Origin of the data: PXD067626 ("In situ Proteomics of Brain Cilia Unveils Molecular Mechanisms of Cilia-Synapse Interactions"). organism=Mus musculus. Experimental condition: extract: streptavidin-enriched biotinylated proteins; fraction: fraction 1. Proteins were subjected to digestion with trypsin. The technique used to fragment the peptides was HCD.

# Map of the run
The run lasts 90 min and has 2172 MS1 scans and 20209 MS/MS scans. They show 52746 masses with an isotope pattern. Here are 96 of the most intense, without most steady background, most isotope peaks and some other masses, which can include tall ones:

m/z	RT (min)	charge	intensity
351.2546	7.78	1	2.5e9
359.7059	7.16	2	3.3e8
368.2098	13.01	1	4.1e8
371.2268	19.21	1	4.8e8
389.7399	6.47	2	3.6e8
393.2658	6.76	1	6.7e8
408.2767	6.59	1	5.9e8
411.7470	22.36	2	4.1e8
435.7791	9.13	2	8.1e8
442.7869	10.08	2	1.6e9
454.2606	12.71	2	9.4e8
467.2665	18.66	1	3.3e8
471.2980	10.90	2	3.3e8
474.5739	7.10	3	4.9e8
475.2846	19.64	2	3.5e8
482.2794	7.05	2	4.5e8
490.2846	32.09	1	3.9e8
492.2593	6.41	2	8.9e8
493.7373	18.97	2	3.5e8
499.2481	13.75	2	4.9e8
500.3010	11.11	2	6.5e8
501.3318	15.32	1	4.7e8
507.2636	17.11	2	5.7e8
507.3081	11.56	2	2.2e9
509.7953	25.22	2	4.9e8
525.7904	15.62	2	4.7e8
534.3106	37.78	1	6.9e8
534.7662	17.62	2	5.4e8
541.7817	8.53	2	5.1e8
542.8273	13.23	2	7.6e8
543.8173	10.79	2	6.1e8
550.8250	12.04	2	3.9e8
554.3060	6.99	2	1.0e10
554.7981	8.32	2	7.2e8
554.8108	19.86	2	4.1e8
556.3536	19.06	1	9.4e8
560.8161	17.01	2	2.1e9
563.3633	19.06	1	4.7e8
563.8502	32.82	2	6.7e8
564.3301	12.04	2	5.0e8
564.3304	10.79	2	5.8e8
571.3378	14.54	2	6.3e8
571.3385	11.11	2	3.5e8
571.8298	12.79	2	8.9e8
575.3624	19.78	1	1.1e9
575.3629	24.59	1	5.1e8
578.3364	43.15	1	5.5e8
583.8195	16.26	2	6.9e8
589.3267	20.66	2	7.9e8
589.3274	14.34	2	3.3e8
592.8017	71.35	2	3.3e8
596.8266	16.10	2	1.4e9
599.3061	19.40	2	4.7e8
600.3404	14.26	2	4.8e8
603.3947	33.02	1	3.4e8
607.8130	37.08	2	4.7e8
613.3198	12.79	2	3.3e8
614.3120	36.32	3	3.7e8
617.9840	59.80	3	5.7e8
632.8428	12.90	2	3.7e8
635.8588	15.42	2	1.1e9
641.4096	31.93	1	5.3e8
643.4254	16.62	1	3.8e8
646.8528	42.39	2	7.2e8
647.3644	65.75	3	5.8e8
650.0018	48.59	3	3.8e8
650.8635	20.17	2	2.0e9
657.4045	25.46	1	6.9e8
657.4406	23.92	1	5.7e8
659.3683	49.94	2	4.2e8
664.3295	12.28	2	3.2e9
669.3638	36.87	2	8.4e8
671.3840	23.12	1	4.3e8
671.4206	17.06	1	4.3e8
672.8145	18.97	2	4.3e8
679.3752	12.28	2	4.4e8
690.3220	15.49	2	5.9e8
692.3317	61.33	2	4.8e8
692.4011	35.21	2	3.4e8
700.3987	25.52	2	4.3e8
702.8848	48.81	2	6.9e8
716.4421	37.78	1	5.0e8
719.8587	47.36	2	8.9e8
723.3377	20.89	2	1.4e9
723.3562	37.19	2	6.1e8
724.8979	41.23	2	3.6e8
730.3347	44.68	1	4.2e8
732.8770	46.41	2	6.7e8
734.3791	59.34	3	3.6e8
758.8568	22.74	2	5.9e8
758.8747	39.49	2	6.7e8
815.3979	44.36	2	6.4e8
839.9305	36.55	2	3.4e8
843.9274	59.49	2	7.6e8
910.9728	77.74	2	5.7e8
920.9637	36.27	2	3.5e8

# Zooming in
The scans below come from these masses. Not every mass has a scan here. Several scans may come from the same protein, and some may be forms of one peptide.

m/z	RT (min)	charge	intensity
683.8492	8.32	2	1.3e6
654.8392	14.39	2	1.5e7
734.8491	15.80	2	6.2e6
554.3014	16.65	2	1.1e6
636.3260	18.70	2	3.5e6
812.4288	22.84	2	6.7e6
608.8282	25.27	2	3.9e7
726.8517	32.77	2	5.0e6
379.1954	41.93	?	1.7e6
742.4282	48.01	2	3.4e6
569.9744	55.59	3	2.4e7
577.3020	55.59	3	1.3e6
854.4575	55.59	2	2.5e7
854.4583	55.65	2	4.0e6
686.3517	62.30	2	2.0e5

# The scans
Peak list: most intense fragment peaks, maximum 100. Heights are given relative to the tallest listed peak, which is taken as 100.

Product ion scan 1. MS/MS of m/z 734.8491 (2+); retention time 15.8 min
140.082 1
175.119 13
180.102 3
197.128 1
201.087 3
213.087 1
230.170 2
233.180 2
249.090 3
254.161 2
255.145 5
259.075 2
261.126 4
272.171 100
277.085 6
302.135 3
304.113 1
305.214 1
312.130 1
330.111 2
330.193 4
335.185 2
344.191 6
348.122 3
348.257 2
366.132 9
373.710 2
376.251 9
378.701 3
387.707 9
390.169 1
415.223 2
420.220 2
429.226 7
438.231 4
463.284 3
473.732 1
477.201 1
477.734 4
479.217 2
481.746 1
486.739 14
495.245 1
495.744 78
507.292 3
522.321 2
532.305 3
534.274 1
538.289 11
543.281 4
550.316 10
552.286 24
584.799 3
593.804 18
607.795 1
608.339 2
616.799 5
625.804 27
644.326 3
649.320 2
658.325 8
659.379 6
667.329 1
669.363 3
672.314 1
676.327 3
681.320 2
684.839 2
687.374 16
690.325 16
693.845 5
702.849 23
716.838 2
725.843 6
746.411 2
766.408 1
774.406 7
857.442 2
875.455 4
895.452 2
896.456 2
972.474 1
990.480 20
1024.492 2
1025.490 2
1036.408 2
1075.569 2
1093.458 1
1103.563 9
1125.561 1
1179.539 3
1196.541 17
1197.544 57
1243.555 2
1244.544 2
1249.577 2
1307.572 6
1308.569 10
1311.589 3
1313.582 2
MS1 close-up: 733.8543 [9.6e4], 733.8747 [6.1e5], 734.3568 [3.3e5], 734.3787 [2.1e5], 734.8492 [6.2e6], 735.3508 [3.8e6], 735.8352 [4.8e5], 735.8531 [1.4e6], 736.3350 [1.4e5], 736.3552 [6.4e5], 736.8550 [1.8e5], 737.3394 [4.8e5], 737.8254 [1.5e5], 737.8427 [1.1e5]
Peaks accounted for: 201.087 -> y2-H2O, 249.090 -> internal M(ox)E-CO, 259.075 -> internal M(ox)E-H2O, 261.126 -> internal LM(ox), 277.085 -> internal M(ox)E, 302.135 -> y3-CH4SO, 304.113 -> internal STD, 305.214 -> whole tag, 312.130 -> internal SSH, 348.122 -> y3-H2O, 348.257 -> a1, 366.132 -> y3, 376.251 -> b1, 378.701 -> b5-H2O(2+), 387.707 -> b5(2+), 390.169 -> internal LM(ox)E, 429.226 -> b6-H2O(2+), 438.231 -> b6(2+), 463.284 -> b2, 477.201 -> internal TDLM(ox), 479.217 -> y4, 486.739 -> b7-H2O(2+), 495.744 -> b7(2+), 522.321 -> a3, 532.305 -> b3-H2O, 543.281 -> b8-H2O(2+), 550.316 -> b3, 552.286 -> b8(2+), 616.799 -> b9-H2O(2+), 625.804 -> b9(2+), 659.379 -> a4, 669.363 -> b4-H2O, 681.320 -> b10-H2O(2+), 687.374 -> b4, 690.325 -> b10(2+), 702.849 -> parent-CH4SO(2+), 725.843 -> parent-H2O(2+), 746.411 -> a5, 774.406 -> b5, 857.442 -> b6-H2O, 875.455 -> b6, 972.474 -> b7-H2O, 990.480 -> b7, 1075.569 -> a8, 1103.563 -> b8
Plausible peptides:
* (tmtpro)-ASSHSTDLM(ox)EA (prob. 0.99)
Protein: Isoform M1 of Pyruvate kinase PKM (Pkm, P52480-2)

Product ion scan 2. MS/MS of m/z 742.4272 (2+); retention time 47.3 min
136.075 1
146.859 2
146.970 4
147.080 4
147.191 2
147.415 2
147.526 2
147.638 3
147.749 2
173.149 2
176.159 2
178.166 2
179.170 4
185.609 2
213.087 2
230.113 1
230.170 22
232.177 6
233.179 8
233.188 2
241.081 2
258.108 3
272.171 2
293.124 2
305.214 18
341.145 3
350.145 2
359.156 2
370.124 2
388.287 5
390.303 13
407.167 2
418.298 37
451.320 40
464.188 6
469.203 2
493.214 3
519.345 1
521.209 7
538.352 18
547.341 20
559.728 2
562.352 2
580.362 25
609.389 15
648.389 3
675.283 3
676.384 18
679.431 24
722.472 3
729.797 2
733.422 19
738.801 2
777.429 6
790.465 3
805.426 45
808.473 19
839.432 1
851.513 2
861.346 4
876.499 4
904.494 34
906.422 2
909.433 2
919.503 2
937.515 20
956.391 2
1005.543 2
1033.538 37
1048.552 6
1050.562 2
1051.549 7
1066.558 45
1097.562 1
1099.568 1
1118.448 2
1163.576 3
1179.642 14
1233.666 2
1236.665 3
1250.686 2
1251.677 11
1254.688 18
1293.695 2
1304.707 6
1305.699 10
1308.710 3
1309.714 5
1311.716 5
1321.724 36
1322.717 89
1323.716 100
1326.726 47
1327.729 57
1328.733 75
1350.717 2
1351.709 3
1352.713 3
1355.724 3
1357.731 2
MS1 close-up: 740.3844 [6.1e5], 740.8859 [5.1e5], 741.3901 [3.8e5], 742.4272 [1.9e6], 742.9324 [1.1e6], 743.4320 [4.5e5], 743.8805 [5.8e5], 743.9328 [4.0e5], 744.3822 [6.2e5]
Peaks accounted for: 305.214 -> whole tag, 390.303 -> a1, 418.298 -> b1, 451.320 -> y1, 519.345 -> a2, 547.341 -> b2, 562.352 -> y2-H2O, 580.362 -> y2, 648.389 -> a3, 676.384 -> b3, 679.431 -> y3, 733.422 -> parent-H2O(2+), 777.429 -> a4, 790.465 -> y4-H2O, 805.426 -> b4, 808.473 -> y4, 876.499 -> a5, 904.494 -> b5, 919.503 -> y5-H2O, 937.515 -> y5, 1005.543 -> a6, 1033.538 -> b6, 1048.552 -> y6-H2O, 1066.558 -> y6
Plausible peptides:
* (tmtpro)-IEEEVEK(tmtpro) (prob. 0.95)
Protein: 5'-3' exoribonuclease 1 (Xrn1, P97789) (or a close relative)

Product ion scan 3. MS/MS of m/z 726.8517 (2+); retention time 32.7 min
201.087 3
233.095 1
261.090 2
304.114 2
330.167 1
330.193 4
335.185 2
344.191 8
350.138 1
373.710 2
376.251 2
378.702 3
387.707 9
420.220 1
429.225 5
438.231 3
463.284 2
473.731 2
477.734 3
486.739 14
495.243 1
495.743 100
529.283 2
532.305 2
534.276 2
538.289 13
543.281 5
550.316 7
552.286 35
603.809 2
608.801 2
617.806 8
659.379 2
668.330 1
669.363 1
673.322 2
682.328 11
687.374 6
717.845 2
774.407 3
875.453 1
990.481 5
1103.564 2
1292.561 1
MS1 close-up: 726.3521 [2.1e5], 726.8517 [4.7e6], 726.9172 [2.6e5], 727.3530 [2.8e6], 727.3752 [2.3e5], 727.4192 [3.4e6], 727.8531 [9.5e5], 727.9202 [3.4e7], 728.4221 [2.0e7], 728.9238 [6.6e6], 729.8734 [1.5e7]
Against scan 1, this peptide measures about 15.99 Da lighter. Shared peaks include scan 1's b5, b5(2+), b6, b6(2+), b7, b7(2+), b8 and b8(2+). Shifted by that mass, divided by the ion's charge: that scan's b9(2+) to 617.806, b10(2+) to 682.328, y3 to 350.138.
Peaks accounted for: 201.087 -> y2-H2O, 233.095 -> internal ME-CO, 261.090 -> internal ME, 304.114 -> internal STD, 330.167 -> internal TDL, 350.138 -> y3, 376.251 -> b1, 378.702 -> b5-H2O(2+), 387.707 -> b5(2+), 429.225 -> b6-H2O(2+), 438.231 -> b6(2+), 463.284 -> b2, 486.739 -> b7-H2O(2+), 495.743 -> b7(2+), 532.305 -> b3-H2O, 543.281 -> b8-H2O(2+), 550.316 -> b3, 552.286 -> b8(2+), 608.801 -> b9-H2O(2+), 617.806 -> b9(2+), 659.379 -> a4, 669.363 -> b4-H2O, 673.322 -> b10-H2O(2+), 682.328 -> b10(2+), 687.374 -> b4, 717.845 -> parent-H2O(2+), 774.407 -> b5, 875.453 -> b6, 990.481 -> b7, 1103.564 -> b8
Plausible peptides:
* (tmtpro)-ASSHSTDLMEA (prob. 0.99)
Protein: Isoform M1 of Pyruvate kinase PKM (Pkm, P52480-2)

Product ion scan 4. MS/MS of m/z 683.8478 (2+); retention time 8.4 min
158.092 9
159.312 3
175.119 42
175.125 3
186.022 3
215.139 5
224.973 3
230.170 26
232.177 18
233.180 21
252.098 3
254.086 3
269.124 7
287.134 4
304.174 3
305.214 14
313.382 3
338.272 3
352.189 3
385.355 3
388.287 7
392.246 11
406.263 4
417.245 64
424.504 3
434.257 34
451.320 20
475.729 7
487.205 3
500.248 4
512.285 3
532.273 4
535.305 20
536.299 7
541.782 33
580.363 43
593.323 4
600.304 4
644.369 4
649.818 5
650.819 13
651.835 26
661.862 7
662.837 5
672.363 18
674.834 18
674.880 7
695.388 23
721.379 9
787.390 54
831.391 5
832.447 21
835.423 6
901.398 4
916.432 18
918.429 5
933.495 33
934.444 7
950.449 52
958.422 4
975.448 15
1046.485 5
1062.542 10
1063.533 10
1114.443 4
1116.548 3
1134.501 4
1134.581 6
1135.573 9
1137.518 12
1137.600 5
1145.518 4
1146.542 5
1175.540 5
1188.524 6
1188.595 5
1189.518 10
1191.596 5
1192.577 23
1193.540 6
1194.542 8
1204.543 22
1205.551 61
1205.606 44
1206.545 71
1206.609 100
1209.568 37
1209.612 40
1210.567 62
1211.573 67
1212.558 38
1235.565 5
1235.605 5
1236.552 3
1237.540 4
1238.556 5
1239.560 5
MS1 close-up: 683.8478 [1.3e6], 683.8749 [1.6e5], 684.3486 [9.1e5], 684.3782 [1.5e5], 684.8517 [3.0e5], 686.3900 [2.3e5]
Peaks accounted for: 158.092 -> y1-NH3, 175.119 -> y1, 287.134 -> y2-NH3, 305.214 -> whole tag, 392.246 -> b1, 417.245 -> y3, 532.273 -> y4, 536.299 -> b3, 593.323 -> b4, 721.379 -> b5, 831.391 -> y7, 835.423 -> b6, 901.398 -> y8-NH3, 918.429 -> y8, 950.449 -> b7, 958.422 -> y9-NH3, 975.448 -> y9, 1063.533 -> b8, 1175.540 -> b9-NH3, 1192.577 -> b9
Plausible peptides:
* (tmtpro)-SGSGQNDLER (prob. 0.99)
Protein: GMP reductase 1 (Gmpr, Q9DCZ1)

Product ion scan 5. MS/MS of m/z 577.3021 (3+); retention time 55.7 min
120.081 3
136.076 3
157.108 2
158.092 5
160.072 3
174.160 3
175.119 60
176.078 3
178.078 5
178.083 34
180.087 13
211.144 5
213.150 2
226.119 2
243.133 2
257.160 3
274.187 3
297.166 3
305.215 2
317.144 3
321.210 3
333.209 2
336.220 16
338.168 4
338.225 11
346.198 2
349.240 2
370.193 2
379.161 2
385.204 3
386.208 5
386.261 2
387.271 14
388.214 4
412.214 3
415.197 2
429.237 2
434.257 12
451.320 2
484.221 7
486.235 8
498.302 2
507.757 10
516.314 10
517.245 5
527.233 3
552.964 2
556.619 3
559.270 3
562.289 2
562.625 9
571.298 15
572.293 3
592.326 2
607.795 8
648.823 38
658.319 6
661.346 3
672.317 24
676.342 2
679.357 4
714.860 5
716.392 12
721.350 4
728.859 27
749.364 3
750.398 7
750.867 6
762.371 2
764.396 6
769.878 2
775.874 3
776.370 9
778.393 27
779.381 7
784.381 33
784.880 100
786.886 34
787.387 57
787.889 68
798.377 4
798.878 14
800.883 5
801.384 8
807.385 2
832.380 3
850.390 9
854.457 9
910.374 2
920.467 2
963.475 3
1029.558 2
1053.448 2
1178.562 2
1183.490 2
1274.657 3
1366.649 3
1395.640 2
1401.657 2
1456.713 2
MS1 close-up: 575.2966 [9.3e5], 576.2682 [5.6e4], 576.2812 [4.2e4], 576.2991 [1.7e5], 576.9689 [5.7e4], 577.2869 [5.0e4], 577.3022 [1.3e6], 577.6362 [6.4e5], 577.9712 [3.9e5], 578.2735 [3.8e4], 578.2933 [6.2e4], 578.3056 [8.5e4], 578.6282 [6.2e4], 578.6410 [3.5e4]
Peaks accounted for: 157.108 -> y1-H2O, 158.092 -> y1-NH3, 175.119 -> y1, 257.160 -> y2-NH3, 274.187 -> y2, 305.215 -> whole tag, 317.144 -> internal TGSA, 387.271 -> y3, 434.257 -> b1, 498.302 -> y4-H2O, 516.314 -> y4, 571.298 -> parent-H2O(3+), 592.326 -> b3, 648.823 -> y12(2+), 661.346 -> b4-H2O, 679.357 -> b4, 716.392 -> y6, 750.398 -> b5, 850.390 -> y7-NH3, 963.475 -> y8-NH3, 1178.562 -> y11-NH3, 1456.713 -> b11
Plausible peptides:
* (tmtpro)-ETGSAIEAEELVR + a sodium ion in place of a proton (+21.982 Da) (site open) (prob. 0.90)
Protein: Chondroitin sulfate proteoglycan 5 (Cspg5, Q71M36)

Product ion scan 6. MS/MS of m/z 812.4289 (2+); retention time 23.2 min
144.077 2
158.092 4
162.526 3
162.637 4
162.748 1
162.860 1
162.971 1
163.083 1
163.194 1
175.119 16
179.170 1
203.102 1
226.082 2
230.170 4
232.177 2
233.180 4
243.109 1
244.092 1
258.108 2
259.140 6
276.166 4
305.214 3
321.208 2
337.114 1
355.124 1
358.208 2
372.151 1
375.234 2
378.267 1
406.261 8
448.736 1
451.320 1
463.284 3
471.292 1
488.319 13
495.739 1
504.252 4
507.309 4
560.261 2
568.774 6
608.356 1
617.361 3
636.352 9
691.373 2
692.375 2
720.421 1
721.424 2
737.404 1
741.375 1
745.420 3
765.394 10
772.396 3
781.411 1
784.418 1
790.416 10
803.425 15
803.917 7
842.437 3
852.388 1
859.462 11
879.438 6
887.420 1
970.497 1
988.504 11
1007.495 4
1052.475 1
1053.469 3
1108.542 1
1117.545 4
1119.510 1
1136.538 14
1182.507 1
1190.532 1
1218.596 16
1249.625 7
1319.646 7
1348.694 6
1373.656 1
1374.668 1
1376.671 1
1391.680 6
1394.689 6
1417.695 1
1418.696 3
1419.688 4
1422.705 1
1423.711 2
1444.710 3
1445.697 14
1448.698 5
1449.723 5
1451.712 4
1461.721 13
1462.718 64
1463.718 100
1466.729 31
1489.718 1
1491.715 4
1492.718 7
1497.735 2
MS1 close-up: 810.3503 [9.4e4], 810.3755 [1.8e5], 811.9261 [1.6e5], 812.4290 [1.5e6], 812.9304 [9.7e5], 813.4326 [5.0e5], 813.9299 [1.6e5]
Peaks accounted for: 158.092 -> y1-NH3, 175.119 -> y1, 259.140 -> y2-NH3, 276.166 -> y2, 305.214 -> whole tag, 358.208 -> y3-NH3, 372.151 -> internal ENQ, 375.234 -> y3, 378.267 -> a1, 406.261 -> b1, 471.292 -> y4-NH3, 488.319 -> y4, 507.309 -> b2, 608.356 -> a3, 617.361 -> y5, 636.352 -> b3, 737.404 -> a4, 745.420 -> y6, 765.394 -> b4, 803.425 -> parent-H2O(2+), 803.917 -> parent-NH3(2+), 842.437 -> y7-NH3, 859.462 -> y7, 879.438 -> b5, 970.497 -> y8-H2O, 988.504 -> y8, 1007.495 -> b6, 1108.542 -> a7, 1117.545 -> y9, 1119.510 -> b7-NH3, 1136.538 -> b7, 1218.596 -> y10, 1249.625 -> b8, 1348.694 -> b9
Plausible peptides:
* (tmtpro)-TTEENQELVTR (prob. 0.99)
Protein: Autophagy-related protein 16-1 (Atg16l1, Q8C0J2)

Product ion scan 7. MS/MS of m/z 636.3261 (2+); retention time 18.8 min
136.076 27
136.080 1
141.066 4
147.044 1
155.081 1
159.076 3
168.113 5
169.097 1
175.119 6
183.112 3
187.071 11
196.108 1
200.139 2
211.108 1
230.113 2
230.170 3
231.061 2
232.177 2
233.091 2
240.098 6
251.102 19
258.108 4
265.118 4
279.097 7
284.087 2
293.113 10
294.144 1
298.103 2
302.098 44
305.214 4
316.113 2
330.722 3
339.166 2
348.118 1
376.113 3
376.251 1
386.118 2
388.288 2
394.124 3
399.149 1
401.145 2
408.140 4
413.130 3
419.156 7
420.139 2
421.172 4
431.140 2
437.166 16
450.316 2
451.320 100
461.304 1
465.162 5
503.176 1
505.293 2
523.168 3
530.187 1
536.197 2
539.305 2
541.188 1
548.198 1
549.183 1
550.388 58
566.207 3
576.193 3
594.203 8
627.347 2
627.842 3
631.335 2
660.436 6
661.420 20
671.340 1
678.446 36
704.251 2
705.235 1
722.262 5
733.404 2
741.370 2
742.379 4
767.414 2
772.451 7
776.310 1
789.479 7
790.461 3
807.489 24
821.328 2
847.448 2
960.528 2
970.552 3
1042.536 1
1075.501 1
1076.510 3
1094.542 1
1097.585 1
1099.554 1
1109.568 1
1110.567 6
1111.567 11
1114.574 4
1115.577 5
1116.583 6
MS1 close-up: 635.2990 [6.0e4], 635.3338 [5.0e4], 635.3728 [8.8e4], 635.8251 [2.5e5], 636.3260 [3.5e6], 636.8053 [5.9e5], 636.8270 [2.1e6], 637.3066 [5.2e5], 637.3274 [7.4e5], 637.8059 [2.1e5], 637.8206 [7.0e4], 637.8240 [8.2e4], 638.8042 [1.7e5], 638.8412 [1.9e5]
Peaks accounted for: 136.076 -> immonium Y, 159.076 -> a2, 187.071 -> b2, 230.113 -> internal EQ-CO, 231.061 -> internal DD, 240.098 -> internal EQ-H2O, 251.102 -> internal DY-CO, 258.108 -> internal EQ, 265.118 -> internal YE-CO, 279.097 -> internal DY, 284.087 -> b3-H2O, 293.113 -> internal YE, 302.098 -> b3, 305.214 -> whole tag, 394.124 -> internal DDY, 408.140 -> internal DYE, 421.172 -> internal YEQ, 437.166 -> a4, 451.320 -> y1, 465.162 -> b4, 523.168 -> internal DDYE, 536.197 -> internal DYEQ, 550.388 -> y2, 566.207 -> a5, 576.193 -> b5-H2O, 594.203 -> b5, 660.436 -> y3-H2O, 661.420 -> y3-NH3, 678.446 -> y3, 704.251 -> b6-H2O, 705.235 -> b6-NH3, 722.262 -> b6, 789.479 -> y4-H2O, 790.461 -> y4-NH3, 807.489 -> y4, 821.328 -> b7, 970.552 -> y5
Plausible peptides:
* ADDYEQVK(tmtpro) (prob. 0.99)
Protein: V-type proton ATPase subunit d 1 (Atp6v0d1, P51863)

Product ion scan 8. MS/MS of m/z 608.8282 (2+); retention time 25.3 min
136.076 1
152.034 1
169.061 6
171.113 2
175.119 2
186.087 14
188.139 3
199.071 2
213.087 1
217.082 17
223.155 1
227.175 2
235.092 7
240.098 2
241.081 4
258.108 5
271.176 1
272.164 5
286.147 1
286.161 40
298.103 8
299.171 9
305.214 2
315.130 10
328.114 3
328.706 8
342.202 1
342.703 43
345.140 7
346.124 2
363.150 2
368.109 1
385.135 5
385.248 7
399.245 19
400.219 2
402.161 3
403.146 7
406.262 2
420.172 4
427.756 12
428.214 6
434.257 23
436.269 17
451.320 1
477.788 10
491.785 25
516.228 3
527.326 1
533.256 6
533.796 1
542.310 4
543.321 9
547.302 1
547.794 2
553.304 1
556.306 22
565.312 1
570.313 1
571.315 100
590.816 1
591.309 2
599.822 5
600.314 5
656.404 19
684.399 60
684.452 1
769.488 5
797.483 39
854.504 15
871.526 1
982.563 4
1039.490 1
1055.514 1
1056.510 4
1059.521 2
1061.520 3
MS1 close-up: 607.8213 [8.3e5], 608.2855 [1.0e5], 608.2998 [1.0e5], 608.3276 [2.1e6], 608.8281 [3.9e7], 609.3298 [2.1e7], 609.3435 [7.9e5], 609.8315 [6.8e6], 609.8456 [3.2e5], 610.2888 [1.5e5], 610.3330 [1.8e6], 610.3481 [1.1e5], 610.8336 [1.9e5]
Peaks accounted for: 171.113 -> internal IG, 186.087 -> internal GQ, 217.082 -> y2-H2O, 227.175 -> internal II, 235.092 -> y2, 240.098 -> internal QE-H2O, 258.108 -> internal QE, 299.171 -> internal IGQ, 305.214 -> whole tag, 315.130 -> internal GQE, 345.140 -> y3-H2O, 346.124 -> y3-NH3, 363.150 -> y3, 399.245 -> b4(2+), 402.161 -> y4-H2O, 403.146 -> y4-NH3, 406.262 -> a1, 420.172 -> y4, 427.756 -> b5(2+), 428.214 -> internal IGQE, 434.257 -> b1, 491.785 -> b6(2+), 516.228 -> y5-NH3, 533.256 -> y5, 543.321 -> a2, 547.302 -> b7-H2O(2+), 547.794 -> b7-NH3(2+), 553.304 -> b2-H2O, 556.306 -> b7(2+), 571.315 -> b2, 599.822 -> parent-H2O(2+), 600.314 -> parent-NH3(2+), 656.404 -> a3, 684.399 -> b3, 769.488 -> a4, 797.483 -> b4, 854.504 -> b5, 982.563 -> b6
Plausible peptides:
* (tmtpro)-EHIIGQES (prob. 0.99)
Protein: Mitochondrial disaggregase (Clpb, Q60649)

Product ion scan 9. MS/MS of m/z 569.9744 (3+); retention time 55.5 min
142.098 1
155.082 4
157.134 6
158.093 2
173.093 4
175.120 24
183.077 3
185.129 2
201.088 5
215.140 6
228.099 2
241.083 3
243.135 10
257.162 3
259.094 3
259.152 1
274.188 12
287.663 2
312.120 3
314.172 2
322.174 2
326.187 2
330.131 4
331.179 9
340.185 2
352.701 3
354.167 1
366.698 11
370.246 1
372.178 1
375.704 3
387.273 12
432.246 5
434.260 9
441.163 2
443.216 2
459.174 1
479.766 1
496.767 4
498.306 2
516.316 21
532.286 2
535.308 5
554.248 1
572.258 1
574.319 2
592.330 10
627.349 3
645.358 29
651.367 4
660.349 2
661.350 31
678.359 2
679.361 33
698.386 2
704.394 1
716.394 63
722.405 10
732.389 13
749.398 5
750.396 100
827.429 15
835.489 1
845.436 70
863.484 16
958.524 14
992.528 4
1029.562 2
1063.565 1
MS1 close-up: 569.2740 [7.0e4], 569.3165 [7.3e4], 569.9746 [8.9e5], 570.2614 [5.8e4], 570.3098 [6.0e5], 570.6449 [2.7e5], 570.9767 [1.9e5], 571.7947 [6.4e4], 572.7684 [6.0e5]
Compared with scan 5, this peptide measures about 21.98 Da lighter. Recurring here: that scan's b3, b4, b5, y1, y2, y3, y4 and y6.
Peaks accounted for: 157.134 -> internal AI-CO, 158.093 -> y1-NH3, 173.093 -> internal EA-CO, 175.120 -> y1, 183.077 -> internal EA-H2O, 185.129 -> internal AI, 201.088 -> internal EA, 215.140 -> internal IE-CO, 241.083 -> internal EE-H2O, 243.135 -> internal IE, 257.162 -> y2-NH3, 259.094 -> internal EE, 274.188 -> y2, 312.120 -> internal EAE-H2O, 314.172 -> internal AIE, 330.131 -> internal EAE, 354.167 -> internal EEL-H2O, 370.246 -> y3-NH3, 372.178 -> internal EEL, 387.273 -> y3, 434.260 -> b1, 443.216 -> internal IEAE, 459.174 -> internal EAEE, 479.766 -> y8(2+), 498.306 -> y4-H2O, 516.316 -> y4, 535.308 -> b2, 574.319 -> b3-H2O, 592.330 -> b3, 627.349 -> y5-H2O, 645.358 -> y5, 651.367 -> a4, 661.350 -> b4-H2O, 679.361 -> b4, 698.386 -> y6-H2O, 716.394 -> y6, 722.405 -> a5, 732.389 -> b5-H2O, 750.396 -> b5, 827.429 -> y7-H2O, 835.489 -> a6, 845.436 -> y7, 863.484 -> b6, 958.524 -> y8, 992.528 -> b7, 1029.562 -> y9, 1063.565 -> b8
Plausible peptides:
* (tmtpro)-ETGSAIEAEELVR (prob. 0.99)
Protein: Chondroitin sulfate proteoglycan 5 (Cspg5, Q71M36)

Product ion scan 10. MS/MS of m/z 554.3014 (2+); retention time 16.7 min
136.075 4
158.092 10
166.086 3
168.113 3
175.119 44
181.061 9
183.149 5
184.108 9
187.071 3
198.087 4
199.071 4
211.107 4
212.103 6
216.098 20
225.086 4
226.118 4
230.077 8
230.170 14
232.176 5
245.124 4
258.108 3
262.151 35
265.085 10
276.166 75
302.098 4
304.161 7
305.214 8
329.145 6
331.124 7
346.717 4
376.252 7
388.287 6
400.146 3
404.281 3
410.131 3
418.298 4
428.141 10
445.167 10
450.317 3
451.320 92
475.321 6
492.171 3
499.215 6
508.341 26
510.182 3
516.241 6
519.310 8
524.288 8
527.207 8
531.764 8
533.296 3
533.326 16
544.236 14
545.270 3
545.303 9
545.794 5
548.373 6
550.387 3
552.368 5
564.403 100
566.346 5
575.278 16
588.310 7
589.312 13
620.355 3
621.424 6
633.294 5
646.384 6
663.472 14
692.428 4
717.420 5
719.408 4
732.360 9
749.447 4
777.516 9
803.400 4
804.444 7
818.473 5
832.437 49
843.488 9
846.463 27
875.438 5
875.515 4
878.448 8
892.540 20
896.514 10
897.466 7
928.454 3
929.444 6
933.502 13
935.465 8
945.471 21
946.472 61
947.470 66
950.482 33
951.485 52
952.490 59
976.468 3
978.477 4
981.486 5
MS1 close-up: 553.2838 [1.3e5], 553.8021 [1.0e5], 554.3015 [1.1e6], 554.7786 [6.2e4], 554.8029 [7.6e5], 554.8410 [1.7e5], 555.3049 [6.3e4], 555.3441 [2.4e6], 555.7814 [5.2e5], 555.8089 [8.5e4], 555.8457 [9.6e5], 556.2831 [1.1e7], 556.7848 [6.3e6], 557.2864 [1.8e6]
Peaks accounted for: 158.092 -> y1-NH3, 175.119 -> y1, 276.166 -> y2, 305.214 -> whole tag, 418.298 -> b1, 533.326 -> b2, 545.794 -> parent-NH3(2+), 575.278 -> y5, 620.355 -> b3, 804.444 -> a5, 832.437 -> b5
Plausible peptides:
* (tmtpro)-IDSPDTR (prob. 0.95)
Protein: 5'-3' exoribonuclease 1 (Xrn1, P97789)

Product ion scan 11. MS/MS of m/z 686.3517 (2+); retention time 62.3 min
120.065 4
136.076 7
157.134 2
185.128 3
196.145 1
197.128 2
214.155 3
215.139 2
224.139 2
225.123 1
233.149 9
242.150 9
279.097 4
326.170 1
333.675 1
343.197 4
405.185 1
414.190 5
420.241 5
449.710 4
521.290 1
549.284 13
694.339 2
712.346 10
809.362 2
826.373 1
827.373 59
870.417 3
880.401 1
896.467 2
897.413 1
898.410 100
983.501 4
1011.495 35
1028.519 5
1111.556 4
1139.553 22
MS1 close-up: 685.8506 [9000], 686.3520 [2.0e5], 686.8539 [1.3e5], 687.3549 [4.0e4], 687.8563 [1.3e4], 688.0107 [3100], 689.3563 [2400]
Peaks accounted for: 120.065 -> y1, 136.076 -> immonium Y, 157.134 -> internal AL-CO, 185.128 -> internal AL, 214.155 -> internal LQ-CO, 215.139 -> y2-H2O, 233.149 -> y2, 242.150 -> internal LQ, 279.097 -> internal YD, 343.197 -> y3-H2O, 420.241 -> b1, 521.290 -> a2, 549.284 -> b2, 694.339 -> b3-H2O, 712.346 -> b3, 809.362 -> b4-H2O, 827.373 -> b4, 870.417 -> a5, 880.401 -> b5-H2O, 898.410 -> b5, 983.501 -> a6, 1011.495 -> b6, 1111.556 -> a7, 1139.553 -> b7
Plausible peptides:
* (tmtpro)-DEYDALQIT (prob. 0.99)
Protein: Autophagy-related protein 16-1 (Atg16l1, Q8C0J2)

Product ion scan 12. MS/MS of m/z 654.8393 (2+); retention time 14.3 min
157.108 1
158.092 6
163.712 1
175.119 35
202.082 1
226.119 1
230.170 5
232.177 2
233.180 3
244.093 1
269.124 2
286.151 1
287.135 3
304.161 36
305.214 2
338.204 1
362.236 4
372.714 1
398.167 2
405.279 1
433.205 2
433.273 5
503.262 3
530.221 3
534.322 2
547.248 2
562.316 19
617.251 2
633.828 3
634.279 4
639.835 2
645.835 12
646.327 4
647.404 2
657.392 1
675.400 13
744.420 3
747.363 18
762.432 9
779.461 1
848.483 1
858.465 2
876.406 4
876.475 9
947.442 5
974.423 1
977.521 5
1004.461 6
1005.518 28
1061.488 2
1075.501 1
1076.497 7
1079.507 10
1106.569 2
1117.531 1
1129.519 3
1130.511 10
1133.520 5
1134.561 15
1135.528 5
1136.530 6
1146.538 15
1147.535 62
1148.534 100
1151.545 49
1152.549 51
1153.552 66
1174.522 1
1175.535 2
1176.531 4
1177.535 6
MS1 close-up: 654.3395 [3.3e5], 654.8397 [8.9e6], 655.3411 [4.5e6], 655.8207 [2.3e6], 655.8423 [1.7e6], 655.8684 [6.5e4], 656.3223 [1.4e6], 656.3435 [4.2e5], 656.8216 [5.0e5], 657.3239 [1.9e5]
Peaks accounted for: 157.108 -> y1-H2O, 158.092 -> y1-NH3, 175.119 -> y1, 286.151 -> y2-H2O, 287.135 -> y2-NH3, 304.161 -> y2, 305.214 -> whole tag, 362.236 -> b1, 405.279 -> a2, 433.273 -> b2, 534.322 -> a3, 562.316 -> b3, 617.251 -> y5-NH3, 634.279 -> y5, 645.835 -> parent-H2O(2+), 646.327 -> parent-NH3(2+), 647.404 -> a4, 657.392 -> b4-H2O, 675.400 -> b4, 747.363 -> y6, 876.406 -> y7, 947.442 -> y8, 977.521 -> a7, 1005.518 -> b7, 1106.569 -> a8, 1117.531 -> b8-NH3, 1134.561 -> b8
Plausible peptides:
* (tmtpro)-GAELTNDER (prob. 0.75)

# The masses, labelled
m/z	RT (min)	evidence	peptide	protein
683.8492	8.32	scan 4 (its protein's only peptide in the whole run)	(tmtpro)-SGSGQNDLER	Gmpr (rests on one peptide)
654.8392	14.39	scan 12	(tmtpro)-GAELTNDER (uncertain)	-
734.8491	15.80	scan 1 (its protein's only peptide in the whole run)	(tmtpro)-ASSHSTDLM(ox)EA	Pkm (rests on one peptide)
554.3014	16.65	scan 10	(tmtpro)-IDSPDTR	Xrn1
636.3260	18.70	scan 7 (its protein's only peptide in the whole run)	ADDYEQVK(tmtpro)	Atp6v0d1 (rests on one peptide)
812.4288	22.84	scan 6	(tmtpro)-TTEENQELVTR	Atg16l1
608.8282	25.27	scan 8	(tmtpro)-EHIIGQES	Clpb
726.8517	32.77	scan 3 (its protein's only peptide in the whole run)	(tmtpro)-ASSHSTDLMEA	Pkm (rests on one peptide)
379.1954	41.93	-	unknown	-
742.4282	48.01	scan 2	(tmtpro)-IEEEVEK(tmtpro)	Xrn1 (or a close relative)
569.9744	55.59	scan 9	(tmtpro)-ETGSAIEAEELVR	Cspg5
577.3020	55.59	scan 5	(tmtpro)-ETGSAIEAEELVR plus a sodium ion in place of a proton (+21.982 Da), site not determined	Cspg5
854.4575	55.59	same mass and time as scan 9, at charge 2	(tmtpro)-ETGSAIEAEELVR	Cspg5
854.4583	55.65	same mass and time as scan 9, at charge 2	(tmtpro)-ETGSAIEAEELVR	Cspg5
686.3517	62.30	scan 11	(tmtpro)-DEYDALQIT	Atg16l1

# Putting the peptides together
- Scans 2 and 10: 2 peptides of 5'-3' exoribonuclease 1 (Xrn1, P97789). These scans cover residues 1060-1066 and 1400-1406 of its 1719 residues. 1 of the peptides could also come from a close relative.
- Scans 6 and 11: 2 peptides of Autophagy-related protein 16-1 (Atg16l1, Q8C0J2). These scans cover residues 164-172 and 183-193 of its 607 residues.